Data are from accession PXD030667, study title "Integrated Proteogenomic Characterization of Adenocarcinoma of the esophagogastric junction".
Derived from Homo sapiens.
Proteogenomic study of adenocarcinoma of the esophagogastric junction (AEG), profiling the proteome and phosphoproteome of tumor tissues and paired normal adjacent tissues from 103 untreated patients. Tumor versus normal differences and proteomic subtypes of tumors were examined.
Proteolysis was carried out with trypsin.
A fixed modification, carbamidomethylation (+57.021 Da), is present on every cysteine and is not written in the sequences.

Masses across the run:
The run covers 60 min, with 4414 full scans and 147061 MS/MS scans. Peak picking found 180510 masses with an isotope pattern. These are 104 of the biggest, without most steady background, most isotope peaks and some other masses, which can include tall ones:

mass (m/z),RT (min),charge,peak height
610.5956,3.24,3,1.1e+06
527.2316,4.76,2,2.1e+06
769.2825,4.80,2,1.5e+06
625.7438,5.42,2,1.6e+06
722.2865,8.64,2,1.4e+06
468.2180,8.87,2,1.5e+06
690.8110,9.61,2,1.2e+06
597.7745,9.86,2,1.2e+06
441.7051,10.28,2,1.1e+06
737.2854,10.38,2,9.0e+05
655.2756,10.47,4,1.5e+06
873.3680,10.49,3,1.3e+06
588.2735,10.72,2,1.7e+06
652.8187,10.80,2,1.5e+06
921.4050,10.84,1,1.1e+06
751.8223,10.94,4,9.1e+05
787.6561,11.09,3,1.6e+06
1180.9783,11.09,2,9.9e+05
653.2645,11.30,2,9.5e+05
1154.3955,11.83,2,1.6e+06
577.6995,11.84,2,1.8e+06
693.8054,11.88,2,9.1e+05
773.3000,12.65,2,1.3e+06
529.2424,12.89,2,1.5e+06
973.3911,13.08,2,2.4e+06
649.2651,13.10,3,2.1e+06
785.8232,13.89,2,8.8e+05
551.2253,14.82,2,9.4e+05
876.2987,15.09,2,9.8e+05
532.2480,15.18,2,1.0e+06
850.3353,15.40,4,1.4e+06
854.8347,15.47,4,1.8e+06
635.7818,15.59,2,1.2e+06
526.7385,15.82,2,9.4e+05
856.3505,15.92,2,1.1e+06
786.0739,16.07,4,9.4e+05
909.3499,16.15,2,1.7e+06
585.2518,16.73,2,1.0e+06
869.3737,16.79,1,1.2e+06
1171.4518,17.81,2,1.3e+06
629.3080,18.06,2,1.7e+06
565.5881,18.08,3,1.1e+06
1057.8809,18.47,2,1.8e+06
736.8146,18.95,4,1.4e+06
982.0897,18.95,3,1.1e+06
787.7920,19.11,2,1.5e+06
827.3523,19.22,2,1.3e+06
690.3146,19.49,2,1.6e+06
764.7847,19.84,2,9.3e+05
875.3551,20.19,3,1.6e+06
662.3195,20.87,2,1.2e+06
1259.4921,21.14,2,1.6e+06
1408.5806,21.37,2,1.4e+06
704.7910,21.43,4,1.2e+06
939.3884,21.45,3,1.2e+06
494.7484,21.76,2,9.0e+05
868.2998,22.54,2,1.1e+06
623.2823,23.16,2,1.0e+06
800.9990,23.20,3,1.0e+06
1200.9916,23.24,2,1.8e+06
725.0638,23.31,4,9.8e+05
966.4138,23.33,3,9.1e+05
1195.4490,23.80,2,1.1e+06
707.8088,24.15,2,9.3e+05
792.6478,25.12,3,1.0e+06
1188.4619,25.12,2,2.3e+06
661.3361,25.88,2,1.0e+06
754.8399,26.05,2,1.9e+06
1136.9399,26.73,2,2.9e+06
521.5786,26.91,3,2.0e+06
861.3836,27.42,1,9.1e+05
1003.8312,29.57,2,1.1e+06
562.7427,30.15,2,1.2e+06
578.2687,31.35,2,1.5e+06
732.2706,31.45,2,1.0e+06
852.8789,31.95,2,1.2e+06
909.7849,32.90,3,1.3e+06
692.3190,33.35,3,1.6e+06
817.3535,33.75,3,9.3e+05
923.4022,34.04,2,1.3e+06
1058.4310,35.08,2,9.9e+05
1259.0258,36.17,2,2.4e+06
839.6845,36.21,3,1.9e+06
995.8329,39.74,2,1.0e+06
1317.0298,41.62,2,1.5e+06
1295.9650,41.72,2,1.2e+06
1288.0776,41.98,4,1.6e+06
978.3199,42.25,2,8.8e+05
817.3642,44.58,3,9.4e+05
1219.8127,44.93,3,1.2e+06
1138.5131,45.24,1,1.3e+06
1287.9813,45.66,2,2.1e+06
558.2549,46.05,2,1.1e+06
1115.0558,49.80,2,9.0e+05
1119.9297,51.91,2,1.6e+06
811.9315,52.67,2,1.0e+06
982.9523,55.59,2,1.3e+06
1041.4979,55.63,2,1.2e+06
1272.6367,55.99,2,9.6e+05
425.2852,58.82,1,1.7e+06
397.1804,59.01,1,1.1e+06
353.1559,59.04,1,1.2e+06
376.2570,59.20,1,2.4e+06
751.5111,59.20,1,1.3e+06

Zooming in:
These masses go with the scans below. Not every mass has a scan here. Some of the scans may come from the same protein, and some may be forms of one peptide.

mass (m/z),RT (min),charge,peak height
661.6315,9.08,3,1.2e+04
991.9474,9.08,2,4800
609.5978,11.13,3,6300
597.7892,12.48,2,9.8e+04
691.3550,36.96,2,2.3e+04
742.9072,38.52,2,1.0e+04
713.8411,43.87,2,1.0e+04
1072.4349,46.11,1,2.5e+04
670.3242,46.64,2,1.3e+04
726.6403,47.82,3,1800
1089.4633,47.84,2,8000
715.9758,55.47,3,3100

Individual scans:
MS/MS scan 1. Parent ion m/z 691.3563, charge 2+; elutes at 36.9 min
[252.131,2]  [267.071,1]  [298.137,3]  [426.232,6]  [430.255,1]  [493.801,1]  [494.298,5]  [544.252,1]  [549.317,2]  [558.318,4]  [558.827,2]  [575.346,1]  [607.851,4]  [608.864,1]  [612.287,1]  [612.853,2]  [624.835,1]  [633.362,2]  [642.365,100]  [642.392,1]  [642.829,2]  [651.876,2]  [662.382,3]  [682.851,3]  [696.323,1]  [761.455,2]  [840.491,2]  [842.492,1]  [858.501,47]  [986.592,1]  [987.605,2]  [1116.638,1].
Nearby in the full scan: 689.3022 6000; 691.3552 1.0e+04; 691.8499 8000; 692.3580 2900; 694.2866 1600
Top candidate: S(ph)VEKPVSSILSR
P(correct): 0.99
From: Ena/VASP-like protein (EVL, Q9UI08)
Peak annotations:
  267.071 b2
  298.137 b3-H3PO4
  426.232 b4-H3PO4
  493.801 y9++
  549.317 y10-H2O++
  558.318 y10++
  575.346 y5
  607.851 y11++
  642.365 precursor-H3PO4++
  662.382 y6
  682.851 precursor-NH3++
  761.455 y7
  840.491 y8-H2O
  858.501 y8
  986.592 y9

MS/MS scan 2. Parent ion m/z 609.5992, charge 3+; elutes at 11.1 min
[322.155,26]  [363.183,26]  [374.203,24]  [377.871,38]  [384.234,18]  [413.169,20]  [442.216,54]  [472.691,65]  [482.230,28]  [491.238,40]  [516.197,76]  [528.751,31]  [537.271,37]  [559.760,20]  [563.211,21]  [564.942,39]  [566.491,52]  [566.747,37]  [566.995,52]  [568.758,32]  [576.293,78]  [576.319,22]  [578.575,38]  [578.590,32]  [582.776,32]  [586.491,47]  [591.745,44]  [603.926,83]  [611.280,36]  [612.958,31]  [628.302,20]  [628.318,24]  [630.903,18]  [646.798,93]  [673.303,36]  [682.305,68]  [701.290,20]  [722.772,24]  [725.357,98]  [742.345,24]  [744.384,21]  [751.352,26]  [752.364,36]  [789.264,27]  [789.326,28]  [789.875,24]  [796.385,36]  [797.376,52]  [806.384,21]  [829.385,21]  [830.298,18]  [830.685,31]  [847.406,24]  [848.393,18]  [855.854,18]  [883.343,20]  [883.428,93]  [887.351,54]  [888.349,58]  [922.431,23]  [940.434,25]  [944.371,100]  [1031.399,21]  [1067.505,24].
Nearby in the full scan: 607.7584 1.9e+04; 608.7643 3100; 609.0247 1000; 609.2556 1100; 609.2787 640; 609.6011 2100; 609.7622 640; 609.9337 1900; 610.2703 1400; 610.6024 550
Top candidate: VQRPEDASGGSS(ph)PSGTSK
P(correct): 0.75
Not ruled out: VQRPEDASGGS(ph)SPSGTSK (prob. 0.10)
These differ only in where the modification sits.
From: Ena/VASP-like protein (EVL, Q9UI08)
Peak annotations (first sequence):
  363.183 b6++
  374.203 y4-H2O
  384.234 b3
  442.216 b8++
  472.691 y10++
  516.197 y11++
  576.293 y6
  603.926 precursor-NH3+++
  673.303 y15-H3PO4++
  725.357 b6
  751.352 y16-H3PO4++
  796.385 b7
  855.854 y17-NH3++
  883.428 b8
  887.351 y9
  888.349 y9 13C
  922.431 b9-H2O
  940.434 b9
  944.371 y10
  1031.399 y11

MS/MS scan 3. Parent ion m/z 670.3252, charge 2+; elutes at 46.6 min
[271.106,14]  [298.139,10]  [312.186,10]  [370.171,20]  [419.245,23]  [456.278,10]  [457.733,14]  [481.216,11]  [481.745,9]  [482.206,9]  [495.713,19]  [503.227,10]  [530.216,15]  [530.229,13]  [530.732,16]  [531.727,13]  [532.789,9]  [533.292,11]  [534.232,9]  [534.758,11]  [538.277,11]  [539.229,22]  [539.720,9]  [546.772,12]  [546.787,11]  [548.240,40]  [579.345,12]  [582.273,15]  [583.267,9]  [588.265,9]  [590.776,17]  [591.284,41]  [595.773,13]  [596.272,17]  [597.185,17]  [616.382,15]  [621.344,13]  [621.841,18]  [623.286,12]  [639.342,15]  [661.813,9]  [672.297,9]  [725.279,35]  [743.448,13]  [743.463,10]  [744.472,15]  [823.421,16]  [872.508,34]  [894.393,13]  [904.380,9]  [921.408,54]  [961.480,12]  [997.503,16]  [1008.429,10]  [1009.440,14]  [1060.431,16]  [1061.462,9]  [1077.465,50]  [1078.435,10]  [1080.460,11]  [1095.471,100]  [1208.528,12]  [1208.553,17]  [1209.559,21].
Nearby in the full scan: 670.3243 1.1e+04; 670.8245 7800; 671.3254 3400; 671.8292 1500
Top candidate: SNS(ph)VEKPVSSIL
P(correct): 0.70
Not ruled out: S(ph)NSVEKPVSSIL (prob. 0.30)
These differ only in where the modification sits.
From: Ena/VASP-like protein (EVL, Q9UI08)
Peak annotations (first sequence):
  271.106 b3-H3PO4
  370.171 b4-H3PO4
  419.245 y4
  495.713 b9-H2O++
  539.229 b10-H2O++
  539.720 b10-NH3++
  548.240 b10++
  595.773 b11-H2O++
  596.272 b11-NH3++
  597.185 b5
  621.344 precursor-H3PO4++
  621.841 precursor-H3PO4++ 13C
  661.813 precursor-NH3++
  725.279 b6
  743.463 y7
  823.421 b8-H3PO4
  872.508 y8
  904.380 b8-NH3
  921.408 b8
  997.503 b10-H3PO4
  1008.429 b9
  1077.465 b10-H2O
  1078.435 b10-NH3
  1095.471 b10
  1208.553 b11
  1209.559 b11 13C

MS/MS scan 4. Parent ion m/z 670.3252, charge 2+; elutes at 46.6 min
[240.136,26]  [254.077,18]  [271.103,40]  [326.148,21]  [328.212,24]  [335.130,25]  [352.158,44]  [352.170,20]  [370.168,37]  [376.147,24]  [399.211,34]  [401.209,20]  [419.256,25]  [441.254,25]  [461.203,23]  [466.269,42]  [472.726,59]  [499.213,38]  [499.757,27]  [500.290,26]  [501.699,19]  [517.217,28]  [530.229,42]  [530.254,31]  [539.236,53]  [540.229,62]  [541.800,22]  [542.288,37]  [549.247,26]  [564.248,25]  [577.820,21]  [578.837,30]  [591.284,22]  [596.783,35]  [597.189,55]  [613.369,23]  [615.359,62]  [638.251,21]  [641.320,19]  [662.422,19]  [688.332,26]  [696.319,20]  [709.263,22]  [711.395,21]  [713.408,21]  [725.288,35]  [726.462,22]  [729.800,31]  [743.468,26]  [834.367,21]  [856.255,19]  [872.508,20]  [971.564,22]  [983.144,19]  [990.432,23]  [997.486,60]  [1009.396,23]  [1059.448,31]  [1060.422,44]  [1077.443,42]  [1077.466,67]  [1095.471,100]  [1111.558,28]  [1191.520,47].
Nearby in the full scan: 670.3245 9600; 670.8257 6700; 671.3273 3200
Top candidate: SNS(ph)VEKPVSSIL
P(correct): 0.50
Not ruled out: S(ph)NSVEKPVSSIL (prob. 0.50)
These differ only in where the modification sits.
From: Ena/VASP-like protein (EVL, Q9UI08)
Peak annotations (first sequence):
  271.103 b3-H3PO4
  370.168 b4-H3PO4
  419.256 y4
  461.203 b8++
  499.213 b5-H3PO4
  539.236 b10-H2O++
  577.820 y11-H3PO4++
  597.189 b5
  615.359 y6
  725.288 b6
  743.468 y7
  872.508 y8
  971.564 y9
  990.432 b9-H2O
  997.486 b10-H3PO4
  1077.466 b10-H2O
  1095.471 b10
  1191.520 b11-NH3

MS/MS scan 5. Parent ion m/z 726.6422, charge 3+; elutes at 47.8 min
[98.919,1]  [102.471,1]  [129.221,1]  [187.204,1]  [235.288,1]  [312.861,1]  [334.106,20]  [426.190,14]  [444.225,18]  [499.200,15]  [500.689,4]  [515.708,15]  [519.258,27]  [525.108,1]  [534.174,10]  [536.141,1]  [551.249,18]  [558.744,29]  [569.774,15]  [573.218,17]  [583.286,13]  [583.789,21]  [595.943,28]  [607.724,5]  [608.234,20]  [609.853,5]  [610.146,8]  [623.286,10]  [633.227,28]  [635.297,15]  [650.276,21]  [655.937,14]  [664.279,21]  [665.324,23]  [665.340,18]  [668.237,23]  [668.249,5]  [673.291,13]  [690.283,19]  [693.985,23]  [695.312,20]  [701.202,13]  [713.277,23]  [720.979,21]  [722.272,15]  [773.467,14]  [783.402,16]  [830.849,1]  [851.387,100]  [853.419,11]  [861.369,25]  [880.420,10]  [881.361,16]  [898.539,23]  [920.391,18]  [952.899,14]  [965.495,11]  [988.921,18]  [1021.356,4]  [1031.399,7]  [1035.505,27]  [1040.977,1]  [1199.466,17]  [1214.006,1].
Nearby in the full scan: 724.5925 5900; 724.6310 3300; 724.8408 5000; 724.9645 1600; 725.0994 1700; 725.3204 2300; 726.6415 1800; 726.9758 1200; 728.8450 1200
Top candidate: M(ox)KPAGS(ph)VNDM(ox)ALDAFDLDR
P(correct): 0.90
From: Ena/VASP-like protein (EVL, Q9UI08)
Peak annotations:
  334.106 int DM(ox)A
  426.190 y7++
  444.225 b4
  558.744 b11-H3PO4++
  607.724 b11++
  664.279 b12++
  665.324 y5
  668.249 b6
  693.985 precursor-H3PO4+++
  713.277 b13-NH3++
  720.979 precursor-NH3+++
  830.849 b15++
  851.387 y7
  881.361 b8
  1035.505 y9

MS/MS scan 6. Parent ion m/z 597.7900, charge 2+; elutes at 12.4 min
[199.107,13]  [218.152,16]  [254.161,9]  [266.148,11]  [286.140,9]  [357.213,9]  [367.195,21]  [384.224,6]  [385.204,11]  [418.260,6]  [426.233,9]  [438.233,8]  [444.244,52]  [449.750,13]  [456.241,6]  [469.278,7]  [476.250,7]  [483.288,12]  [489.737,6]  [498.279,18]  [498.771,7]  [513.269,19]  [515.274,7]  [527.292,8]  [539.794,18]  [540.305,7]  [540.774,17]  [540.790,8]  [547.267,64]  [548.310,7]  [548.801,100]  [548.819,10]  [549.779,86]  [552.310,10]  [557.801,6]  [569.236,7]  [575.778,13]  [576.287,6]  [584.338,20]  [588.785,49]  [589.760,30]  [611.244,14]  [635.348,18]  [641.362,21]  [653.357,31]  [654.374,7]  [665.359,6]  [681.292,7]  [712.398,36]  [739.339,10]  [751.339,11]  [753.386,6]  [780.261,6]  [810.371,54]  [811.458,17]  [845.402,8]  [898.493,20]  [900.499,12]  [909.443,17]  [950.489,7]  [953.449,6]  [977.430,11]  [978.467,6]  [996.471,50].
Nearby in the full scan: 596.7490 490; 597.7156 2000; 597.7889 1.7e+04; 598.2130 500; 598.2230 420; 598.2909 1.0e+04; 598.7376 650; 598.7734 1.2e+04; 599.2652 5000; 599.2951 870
Top candidate: TPSVAKS(ph)PEAK
P(correct): 0.99
From: Ena/VASP-like protein (EVL, Q9UI08)
Peak annotations:
  199.107 b2
  218.152 y2
  286.140 b3
  357.213 a4
  367.195 b4-H2O
  385.204 b4
  426.233 y4-H2O
  438.233 b5-H2O
  444.244 y4
  449.750 y9-H3PO4++
  456.241 b5
  483.288 int PSVAK
  489.737 y9-H2O++
  498.279 y10-H3PO4++
  513.269 y5-H3PO4
  547.267 y10++
  548.801 precursor-H3PO4++
  584.338 b6
  588.785 precursor-H2O++
  611.244 y5
  641.362 y6-H3PO4
  653.357 b7-H3PO4
  712.398 y7-H3PO4
  739.339 y6
  751.339 b7
  810.371 y7
  811.458 y8-H3PO4
  898.493 y9-H3PO4
  909.443 y8
  950.489 b10-H3PO4
  977.430 b9
  978.467 y9-H2O
  996.471 y9

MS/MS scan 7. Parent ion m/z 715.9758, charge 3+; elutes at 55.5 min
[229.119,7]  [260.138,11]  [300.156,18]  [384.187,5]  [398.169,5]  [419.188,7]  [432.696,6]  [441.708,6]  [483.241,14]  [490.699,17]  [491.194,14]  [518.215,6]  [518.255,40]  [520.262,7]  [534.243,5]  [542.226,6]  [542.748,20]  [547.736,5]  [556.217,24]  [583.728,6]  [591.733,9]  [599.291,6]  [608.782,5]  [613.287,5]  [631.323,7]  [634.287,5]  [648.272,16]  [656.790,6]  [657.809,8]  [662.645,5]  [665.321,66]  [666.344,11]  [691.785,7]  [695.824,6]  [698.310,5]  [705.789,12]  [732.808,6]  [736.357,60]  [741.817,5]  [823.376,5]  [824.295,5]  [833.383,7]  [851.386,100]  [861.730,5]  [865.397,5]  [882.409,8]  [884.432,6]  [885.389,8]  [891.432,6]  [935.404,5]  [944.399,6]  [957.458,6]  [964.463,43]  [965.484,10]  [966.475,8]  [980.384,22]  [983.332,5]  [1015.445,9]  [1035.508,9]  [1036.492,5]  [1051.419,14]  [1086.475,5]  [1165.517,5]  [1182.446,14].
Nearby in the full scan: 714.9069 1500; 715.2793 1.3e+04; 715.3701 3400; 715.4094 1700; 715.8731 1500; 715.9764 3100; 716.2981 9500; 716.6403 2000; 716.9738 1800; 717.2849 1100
Compared with scan 5, this peptide measures about 32.00 Da lighter. The peaks in common include scan 5's y5, y7 and y9. Shifted by that mass, divided by the ion's charge: that scan's b11++ to 591.733, b12++ to 648.272.
Top candidate: MKPAGS(ph)VNDMALDAFDLDR
P(correct): 0.99
From: Ena/VASP-like protein (EVL, Q9UI08)
Peak annotations:
  260.138 b2
  300.156 int ALD
  384.187 b8-H3PO4++
  441.708 b9-H3PO4++
  490.699 b9++
  518.255 y4
  542.748 b11-H3PO4++
  556.217 b10++
  591.733 b11++
  599.291 b12-H3PO4++
  648.272 b12++
  656.790 b13-H3PO4++
  665.321 y5
  698.310 y12++
  705.789 b13++
  732.808 b14-NH3++
  736.357 y6
  823.376 b16-H3PO4++
  833.383 y7-H2O
  851.386 y7
  882.409 b9-H3PO4
  964.463 y8
  980.384 b9
  1035.508 y9
  1182.446 b11

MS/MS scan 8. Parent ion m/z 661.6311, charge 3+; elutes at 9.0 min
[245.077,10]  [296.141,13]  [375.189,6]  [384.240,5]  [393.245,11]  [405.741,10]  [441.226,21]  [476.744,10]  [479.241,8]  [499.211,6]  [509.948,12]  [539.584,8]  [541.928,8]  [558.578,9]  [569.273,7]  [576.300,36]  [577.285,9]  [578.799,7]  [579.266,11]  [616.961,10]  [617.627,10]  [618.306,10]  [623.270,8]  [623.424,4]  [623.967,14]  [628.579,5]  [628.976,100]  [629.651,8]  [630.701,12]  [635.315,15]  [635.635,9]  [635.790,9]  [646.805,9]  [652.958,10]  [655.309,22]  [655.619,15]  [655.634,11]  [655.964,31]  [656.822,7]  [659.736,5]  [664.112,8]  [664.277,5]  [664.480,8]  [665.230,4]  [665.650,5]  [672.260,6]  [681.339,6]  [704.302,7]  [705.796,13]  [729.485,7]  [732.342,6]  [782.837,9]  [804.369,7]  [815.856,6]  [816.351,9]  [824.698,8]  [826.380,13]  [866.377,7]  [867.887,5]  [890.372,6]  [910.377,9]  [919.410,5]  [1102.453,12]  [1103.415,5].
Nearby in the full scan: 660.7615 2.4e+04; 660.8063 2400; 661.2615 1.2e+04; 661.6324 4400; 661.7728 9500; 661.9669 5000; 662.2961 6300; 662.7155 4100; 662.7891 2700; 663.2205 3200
Top candidate: RVQRPEDASGGSS(ph)PSGTSK
P(correct): 0.75
Not ruled out: RVQRPEDASGGS(ph)SPSGTSK (prob. 0.15)
These differ only in where the modification sits.
From: Ena/VASP-like protein (EVL, Q9UI08)
Peak annotations (first sequence):
  245.077 int ED
  375.189 y4-NH3
  384.240 b3
  441.226 b7++
  476.744 b8++
  479.241 y5
  576.300 y6
  577.285 b11++
  628.976 precursor-H3PO4+++
  655.309 b13-H3PO4++
  655.634 precursor-H2O+++
  655.964 precursor-NH3+++
  665.230 y14-NH3++
  704.302 b13++
  732.342 y8-H3PO4
  815.856 b16-H2O++
  816.351 b16-NH3++
  826.380 b17-H3PO4++
  866.377 b17-H2O++
  910.377 b18-NH3++
  1102.453 y12

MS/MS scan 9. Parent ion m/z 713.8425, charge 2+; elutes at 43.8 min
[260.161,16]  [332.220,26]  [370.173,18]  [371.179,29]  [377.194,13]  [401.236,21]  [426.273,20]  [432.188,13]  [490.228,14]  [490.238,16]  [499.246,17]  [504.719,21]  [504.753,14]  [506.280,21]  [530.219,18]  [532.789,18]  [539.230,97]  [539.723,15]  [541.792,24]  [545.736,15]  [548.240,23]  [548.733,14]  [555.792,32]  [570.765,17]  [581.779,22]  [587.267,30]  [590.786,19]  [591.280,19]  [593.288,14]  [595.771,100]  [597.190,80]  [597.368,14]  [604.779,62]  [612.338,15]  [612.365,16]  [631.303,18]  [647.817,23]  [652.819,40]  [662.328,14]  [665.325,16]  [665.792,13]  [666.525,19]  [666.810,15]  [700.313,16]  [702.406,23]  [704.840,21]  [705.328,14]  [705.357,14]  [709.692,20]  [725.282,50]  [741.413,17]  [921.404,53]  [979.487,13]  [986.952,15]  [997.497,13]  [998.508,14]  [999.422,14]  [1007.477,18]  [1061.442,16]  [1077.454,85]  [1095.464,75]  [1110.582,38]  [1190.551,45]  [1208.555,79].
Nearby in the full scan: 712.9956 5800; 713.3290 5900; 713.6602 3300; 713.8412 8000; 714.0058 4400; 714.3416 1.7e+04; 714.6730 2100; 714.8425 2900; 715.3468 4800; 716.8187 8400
Top candidate: SNS(ph)VEKPVSSILS
P(correct): 0.60
Not ruled out: S(ph)NSVEKPVSSILS (prob. 0.35)
These differ only in where the modification sits.
From: Ena/VASP-like protein (EVL, Q9UI08)
Peak annotations (first sequence):
  332.220 y3
  370.173 b4-H3PO4
  401.236 y4-H2O
  499.246 b10-H3PO4++
  504.719 b9++
  506.280 y5
  539.230 b10-H2O++
  539.723 b10-NH3++
  548.240 b10++
  555.792 b11-H3PO4++
  595.771 b11-H2O++
  597.190 b5
  604.779 b11++
  612.338 b12-H3PO4++
  652.819 b12-NH3++
  702.406 y7
  704.840 precursor-H2O++
  705.328 precursor-NH3++
  725.282 b6
  921.404 b8
  997.497 b10-H3PO4
  998.508 b10-H3PO4 13C
  1077.454 b10-H2O
  1095.464 b10
  1110.582 b11-H3PO4
  1190.551 b11-H2O
  1208.555 b11

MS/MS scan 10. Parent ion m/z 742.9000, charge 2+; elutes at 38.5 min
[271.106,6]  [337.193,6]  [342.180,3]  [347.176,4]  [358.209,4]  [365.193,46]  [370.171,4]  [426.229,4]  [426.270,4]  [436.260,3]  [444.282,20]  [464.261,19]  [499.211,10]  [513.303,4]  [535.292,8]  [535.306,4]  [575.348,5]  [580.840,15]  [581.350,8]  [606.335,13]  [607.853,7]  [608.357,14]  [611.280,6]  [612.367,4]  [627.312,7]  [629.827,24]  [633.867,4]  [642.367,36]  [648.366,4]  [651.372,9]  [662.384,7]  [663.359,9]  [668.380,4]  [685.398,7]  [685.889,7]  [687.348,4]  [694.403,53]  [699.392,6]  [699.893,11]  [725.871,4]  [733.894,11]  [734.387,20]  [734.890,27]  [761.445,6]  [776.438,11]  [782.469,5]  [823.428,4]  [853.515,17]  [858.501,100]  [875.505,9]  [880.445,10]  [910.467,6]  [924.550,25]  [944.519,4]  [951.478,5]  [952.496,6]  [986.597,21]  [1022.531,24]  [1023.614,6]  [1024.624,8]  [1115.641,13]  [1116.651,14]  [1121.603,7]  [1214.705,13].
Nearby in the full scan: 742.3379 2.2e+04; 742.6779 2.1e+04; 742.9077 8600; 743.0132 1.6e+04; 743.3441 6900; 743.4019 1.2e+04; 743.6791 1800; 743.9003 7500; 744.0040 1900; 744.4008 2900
Relative to scan 1, this peptide measures about 103.09 Da heavier. The peaks in common include that scan's y5, y6, y7, y8, y9 and y11++.
Top candidate: SNS(-h2o)VEKPVSSILSR
P(correct): 0.80
Not ruled out: S(-h2o)NSVEKPVSSILSR (prob. 0.05)
These differ only in where the modification sits.
From: Ena/VASP-like protein (EVL, Q9UI08)
Peak annotations (first sequence):
  271.106 b3
  358.209 y3-NH3
  370.171 b4
  499.211 b5
  575.348 y5
  607.853 y11++
  627.312 b6
  633.867 y12-NH3++
  642.367 y12++
  662.384 y6
  699.392 y13++
  733.894 precursor-H2O++
  734.387 precursor-NH3++
  734.890 precursor-NH3++ 13C
  761.445 y7
  823.428 b8
  858.501 y8
  910.467 b9
  986.597 y9
  1115.641 y10
  1116.651 y10 13C
  1214.705 y11

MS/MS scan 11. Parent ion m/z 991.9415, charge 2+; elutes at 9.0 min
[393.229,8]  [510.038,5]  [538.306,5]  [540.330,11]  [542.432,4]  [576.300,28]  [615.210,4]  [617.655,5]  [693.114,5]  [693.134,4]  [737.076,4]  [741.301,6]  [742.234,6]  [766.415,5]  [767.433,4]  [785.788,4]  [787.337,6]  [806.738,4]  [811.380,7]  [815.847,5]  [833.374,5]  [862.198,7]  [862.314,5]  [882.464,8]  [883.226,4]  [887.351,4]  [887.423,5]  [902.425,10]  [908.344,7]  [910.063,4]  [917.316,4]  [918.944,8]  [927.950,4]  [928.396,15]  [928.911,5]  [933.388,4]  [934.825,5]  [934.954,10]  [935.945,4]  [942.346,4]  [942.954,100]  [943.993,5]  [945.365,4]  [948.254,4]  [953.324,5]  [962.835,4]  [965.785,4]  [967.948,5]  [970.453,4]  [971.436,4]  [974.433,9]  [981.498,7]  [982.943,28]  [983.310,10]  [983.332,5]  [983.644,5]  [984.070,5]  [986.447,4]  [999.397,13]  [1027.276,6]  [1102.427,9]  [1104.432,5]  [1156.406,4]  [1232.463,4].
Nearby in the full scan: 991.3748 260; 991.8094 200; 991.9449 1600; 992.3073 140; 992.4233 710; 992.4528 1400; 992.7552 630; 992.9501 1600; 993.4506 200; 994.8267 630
Top candidate: RVQRPEDASGGSS(ph)PSGTSK
P(correct): 0.50
Not ruled out: RVQRPEDASGGS(ph)SPSGTSK (prob. 0.05); none of these (prob. 0.45)
These differ only in where the modification sits.
From: Ena/VASP-like protein (EVL, Q9UI08), if the peptide is right
Peak annotations (first sequence):
  540.330 b4
  576.300 y6
  787.337 b15-H2O++
  815.847 b16-H2O++
  887.351 y9
  942.954 precursor-H3PO4++
  982.943 precursor-H2O++
  1102.427 y12

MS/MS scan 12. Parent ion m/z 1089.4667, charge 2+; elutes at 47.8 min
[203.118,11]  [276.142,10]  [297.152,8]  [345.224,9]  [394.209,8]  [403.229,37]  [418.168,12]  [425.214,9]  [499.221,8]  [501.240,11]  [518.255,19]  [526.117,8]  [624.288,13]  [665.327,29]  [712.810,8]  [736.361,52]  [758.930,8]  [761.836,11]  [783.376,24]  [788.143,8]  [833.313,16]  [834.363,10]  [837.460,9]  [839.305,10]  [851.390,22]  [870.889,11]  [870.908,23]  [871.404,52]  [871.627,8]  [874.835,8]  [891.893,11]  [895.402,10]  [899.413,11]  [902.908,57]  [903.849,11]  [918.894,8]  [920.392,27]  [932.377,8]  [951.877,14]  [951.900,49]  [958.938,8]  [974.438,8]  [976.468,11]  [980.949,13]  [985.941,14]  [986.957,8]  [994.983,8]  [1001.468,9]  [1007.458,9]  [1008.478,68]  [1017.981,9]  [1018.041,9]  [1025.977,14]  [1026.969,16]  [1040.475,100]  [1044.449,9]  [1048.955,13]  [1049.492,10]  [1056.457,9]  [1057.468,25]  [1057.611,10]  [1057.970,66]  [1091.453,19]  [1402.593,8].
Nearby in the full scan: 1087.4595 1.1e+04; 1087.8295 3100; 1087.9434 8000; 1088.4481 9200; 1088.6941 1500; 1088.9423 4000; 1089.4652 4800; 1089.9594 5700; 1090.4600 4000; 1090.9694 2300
Against scan 7, the neutral mass is about 32.01 Da heavier. Recurring here: that scan's y4, y5, y6 and y7.
Top candidate: M(ox)KPAGS(ph)VNDM(ox)ALDAFDLDR
P(correct): 0.90
From: Ena/VASP-like protein (EVL, Q9UI08)
Peak annotations:
  276.142 b2
  403.229 y3
  518.255 y4
  665.327 y5
  736.361 y6
  783.376 b8-H3PO4
  834.363 y7-NH3
  851.390 y7
  902.908 y17-H3PO4++
  951.900 y17++
  1040.475 precursor-H3PO4++
  1057.468 precursor-CH4SO++

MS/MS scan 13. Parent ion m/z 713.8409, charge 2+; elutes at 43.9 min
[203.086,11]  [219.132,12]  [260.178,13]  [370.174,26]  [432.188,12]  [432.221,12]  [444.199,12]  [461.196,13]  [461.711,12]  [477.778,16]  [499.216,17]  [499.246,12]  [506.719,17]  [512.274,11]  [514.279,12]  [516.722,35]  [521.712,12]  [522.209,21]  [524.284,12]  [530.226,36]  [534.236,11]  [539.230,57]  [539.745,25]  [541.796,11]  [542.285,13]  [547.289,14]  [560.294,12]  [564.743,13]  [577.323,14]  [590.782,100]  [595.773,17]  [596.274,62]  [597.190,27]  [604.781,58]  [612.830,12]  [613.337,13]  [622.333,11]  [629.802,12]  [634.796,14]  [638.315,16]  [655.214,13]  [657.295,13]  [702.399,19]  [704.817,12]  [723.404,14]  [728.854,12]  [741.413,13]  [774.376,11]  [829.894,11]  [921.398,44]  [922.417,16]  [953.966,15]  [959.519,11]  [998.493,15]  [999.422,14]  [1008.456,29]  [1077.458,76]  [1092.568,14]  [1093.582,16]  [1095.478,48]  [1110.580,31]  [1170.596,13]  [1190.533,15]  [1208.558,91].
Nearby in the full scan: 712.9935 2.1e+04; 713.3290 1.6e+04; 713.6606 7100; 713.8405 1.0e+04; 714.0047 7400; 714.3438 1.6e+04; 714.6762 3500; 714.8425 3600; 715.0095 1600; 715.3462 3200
Top candidate: SNS(ph)VEKPVSSILS
P(correct): 0.75
Not ruled out: S(ph)NSVEKPVSSILS (prob. 0.20)
These differ only in where the modification sits.
From: Ena/VASP-like protein (EVL, Q9UI08)
Peak annotations (first sequence):
  219.132 y2
  370.174 b4-H3PO4
  499.216 b5-H3PO4
  499.246 b10-H3PO4++
  539.230 b10-H2O++
  595.773 b11-H2O++
  596.274 b11-NH3++
  597.190 b5
  604.781 b11++
  702.399 y7
  921.398 b8
  1008.456 b9
  1077.458 b10-H2O
  1095.478 b10
  1110.580 b11-H3PO4
  1190.533 b11-H2O
  1208.558 b11

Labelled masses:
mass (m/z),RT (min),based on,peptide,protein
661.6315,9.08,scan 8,RVQRPEDASGGSS(ph)PSGTSK (site uncertain),EVL
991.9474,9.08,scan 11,RVQRPEDASGGSS(ph)PSGTSK (only a guess),"EVL, if the peptide is right"
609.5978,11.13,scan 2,VQRPEDASGGSS(ph)PSGTSK (site uncertain),EVL
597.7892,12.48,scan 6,TPSVAKS(ph)PEAK,EVL
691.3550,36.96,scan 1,S(ph)VEKPVSSILSR,EVL
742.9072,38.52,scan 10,SNS(-h2o)VEKPVSSILSR (site uncertain),EVL
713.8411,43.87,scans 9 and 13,SNS(ph)VEKPVSSILS (site uncertain),EVL
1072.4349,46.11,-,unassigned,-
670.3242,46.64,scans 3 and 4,SNS(ph)VEKPVSSIL (site uncertain),EVL
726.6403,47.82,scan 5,M(ox)KPAGS(ph)VNDM(ox)ALDAFDLDR,EVL
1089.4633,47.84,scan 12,M(ox)KPAGS(ph)VNDM(ox)ALDAFDLDR,EVL
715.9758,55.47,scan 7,MKPAGS(ph)VNDMALDAFDLDR,EVL

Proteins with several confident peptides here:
- Scans 1, 2, 3, 4, 5, 6, 7, 8, 9, 10, 12 and 13: 8 peptides of Ena/VASP-like protein (EVL, Q9UI08). These scans cover residues 234-252, 329-353 and 364-382 of its 416 residues. Scan 11 may belong here too.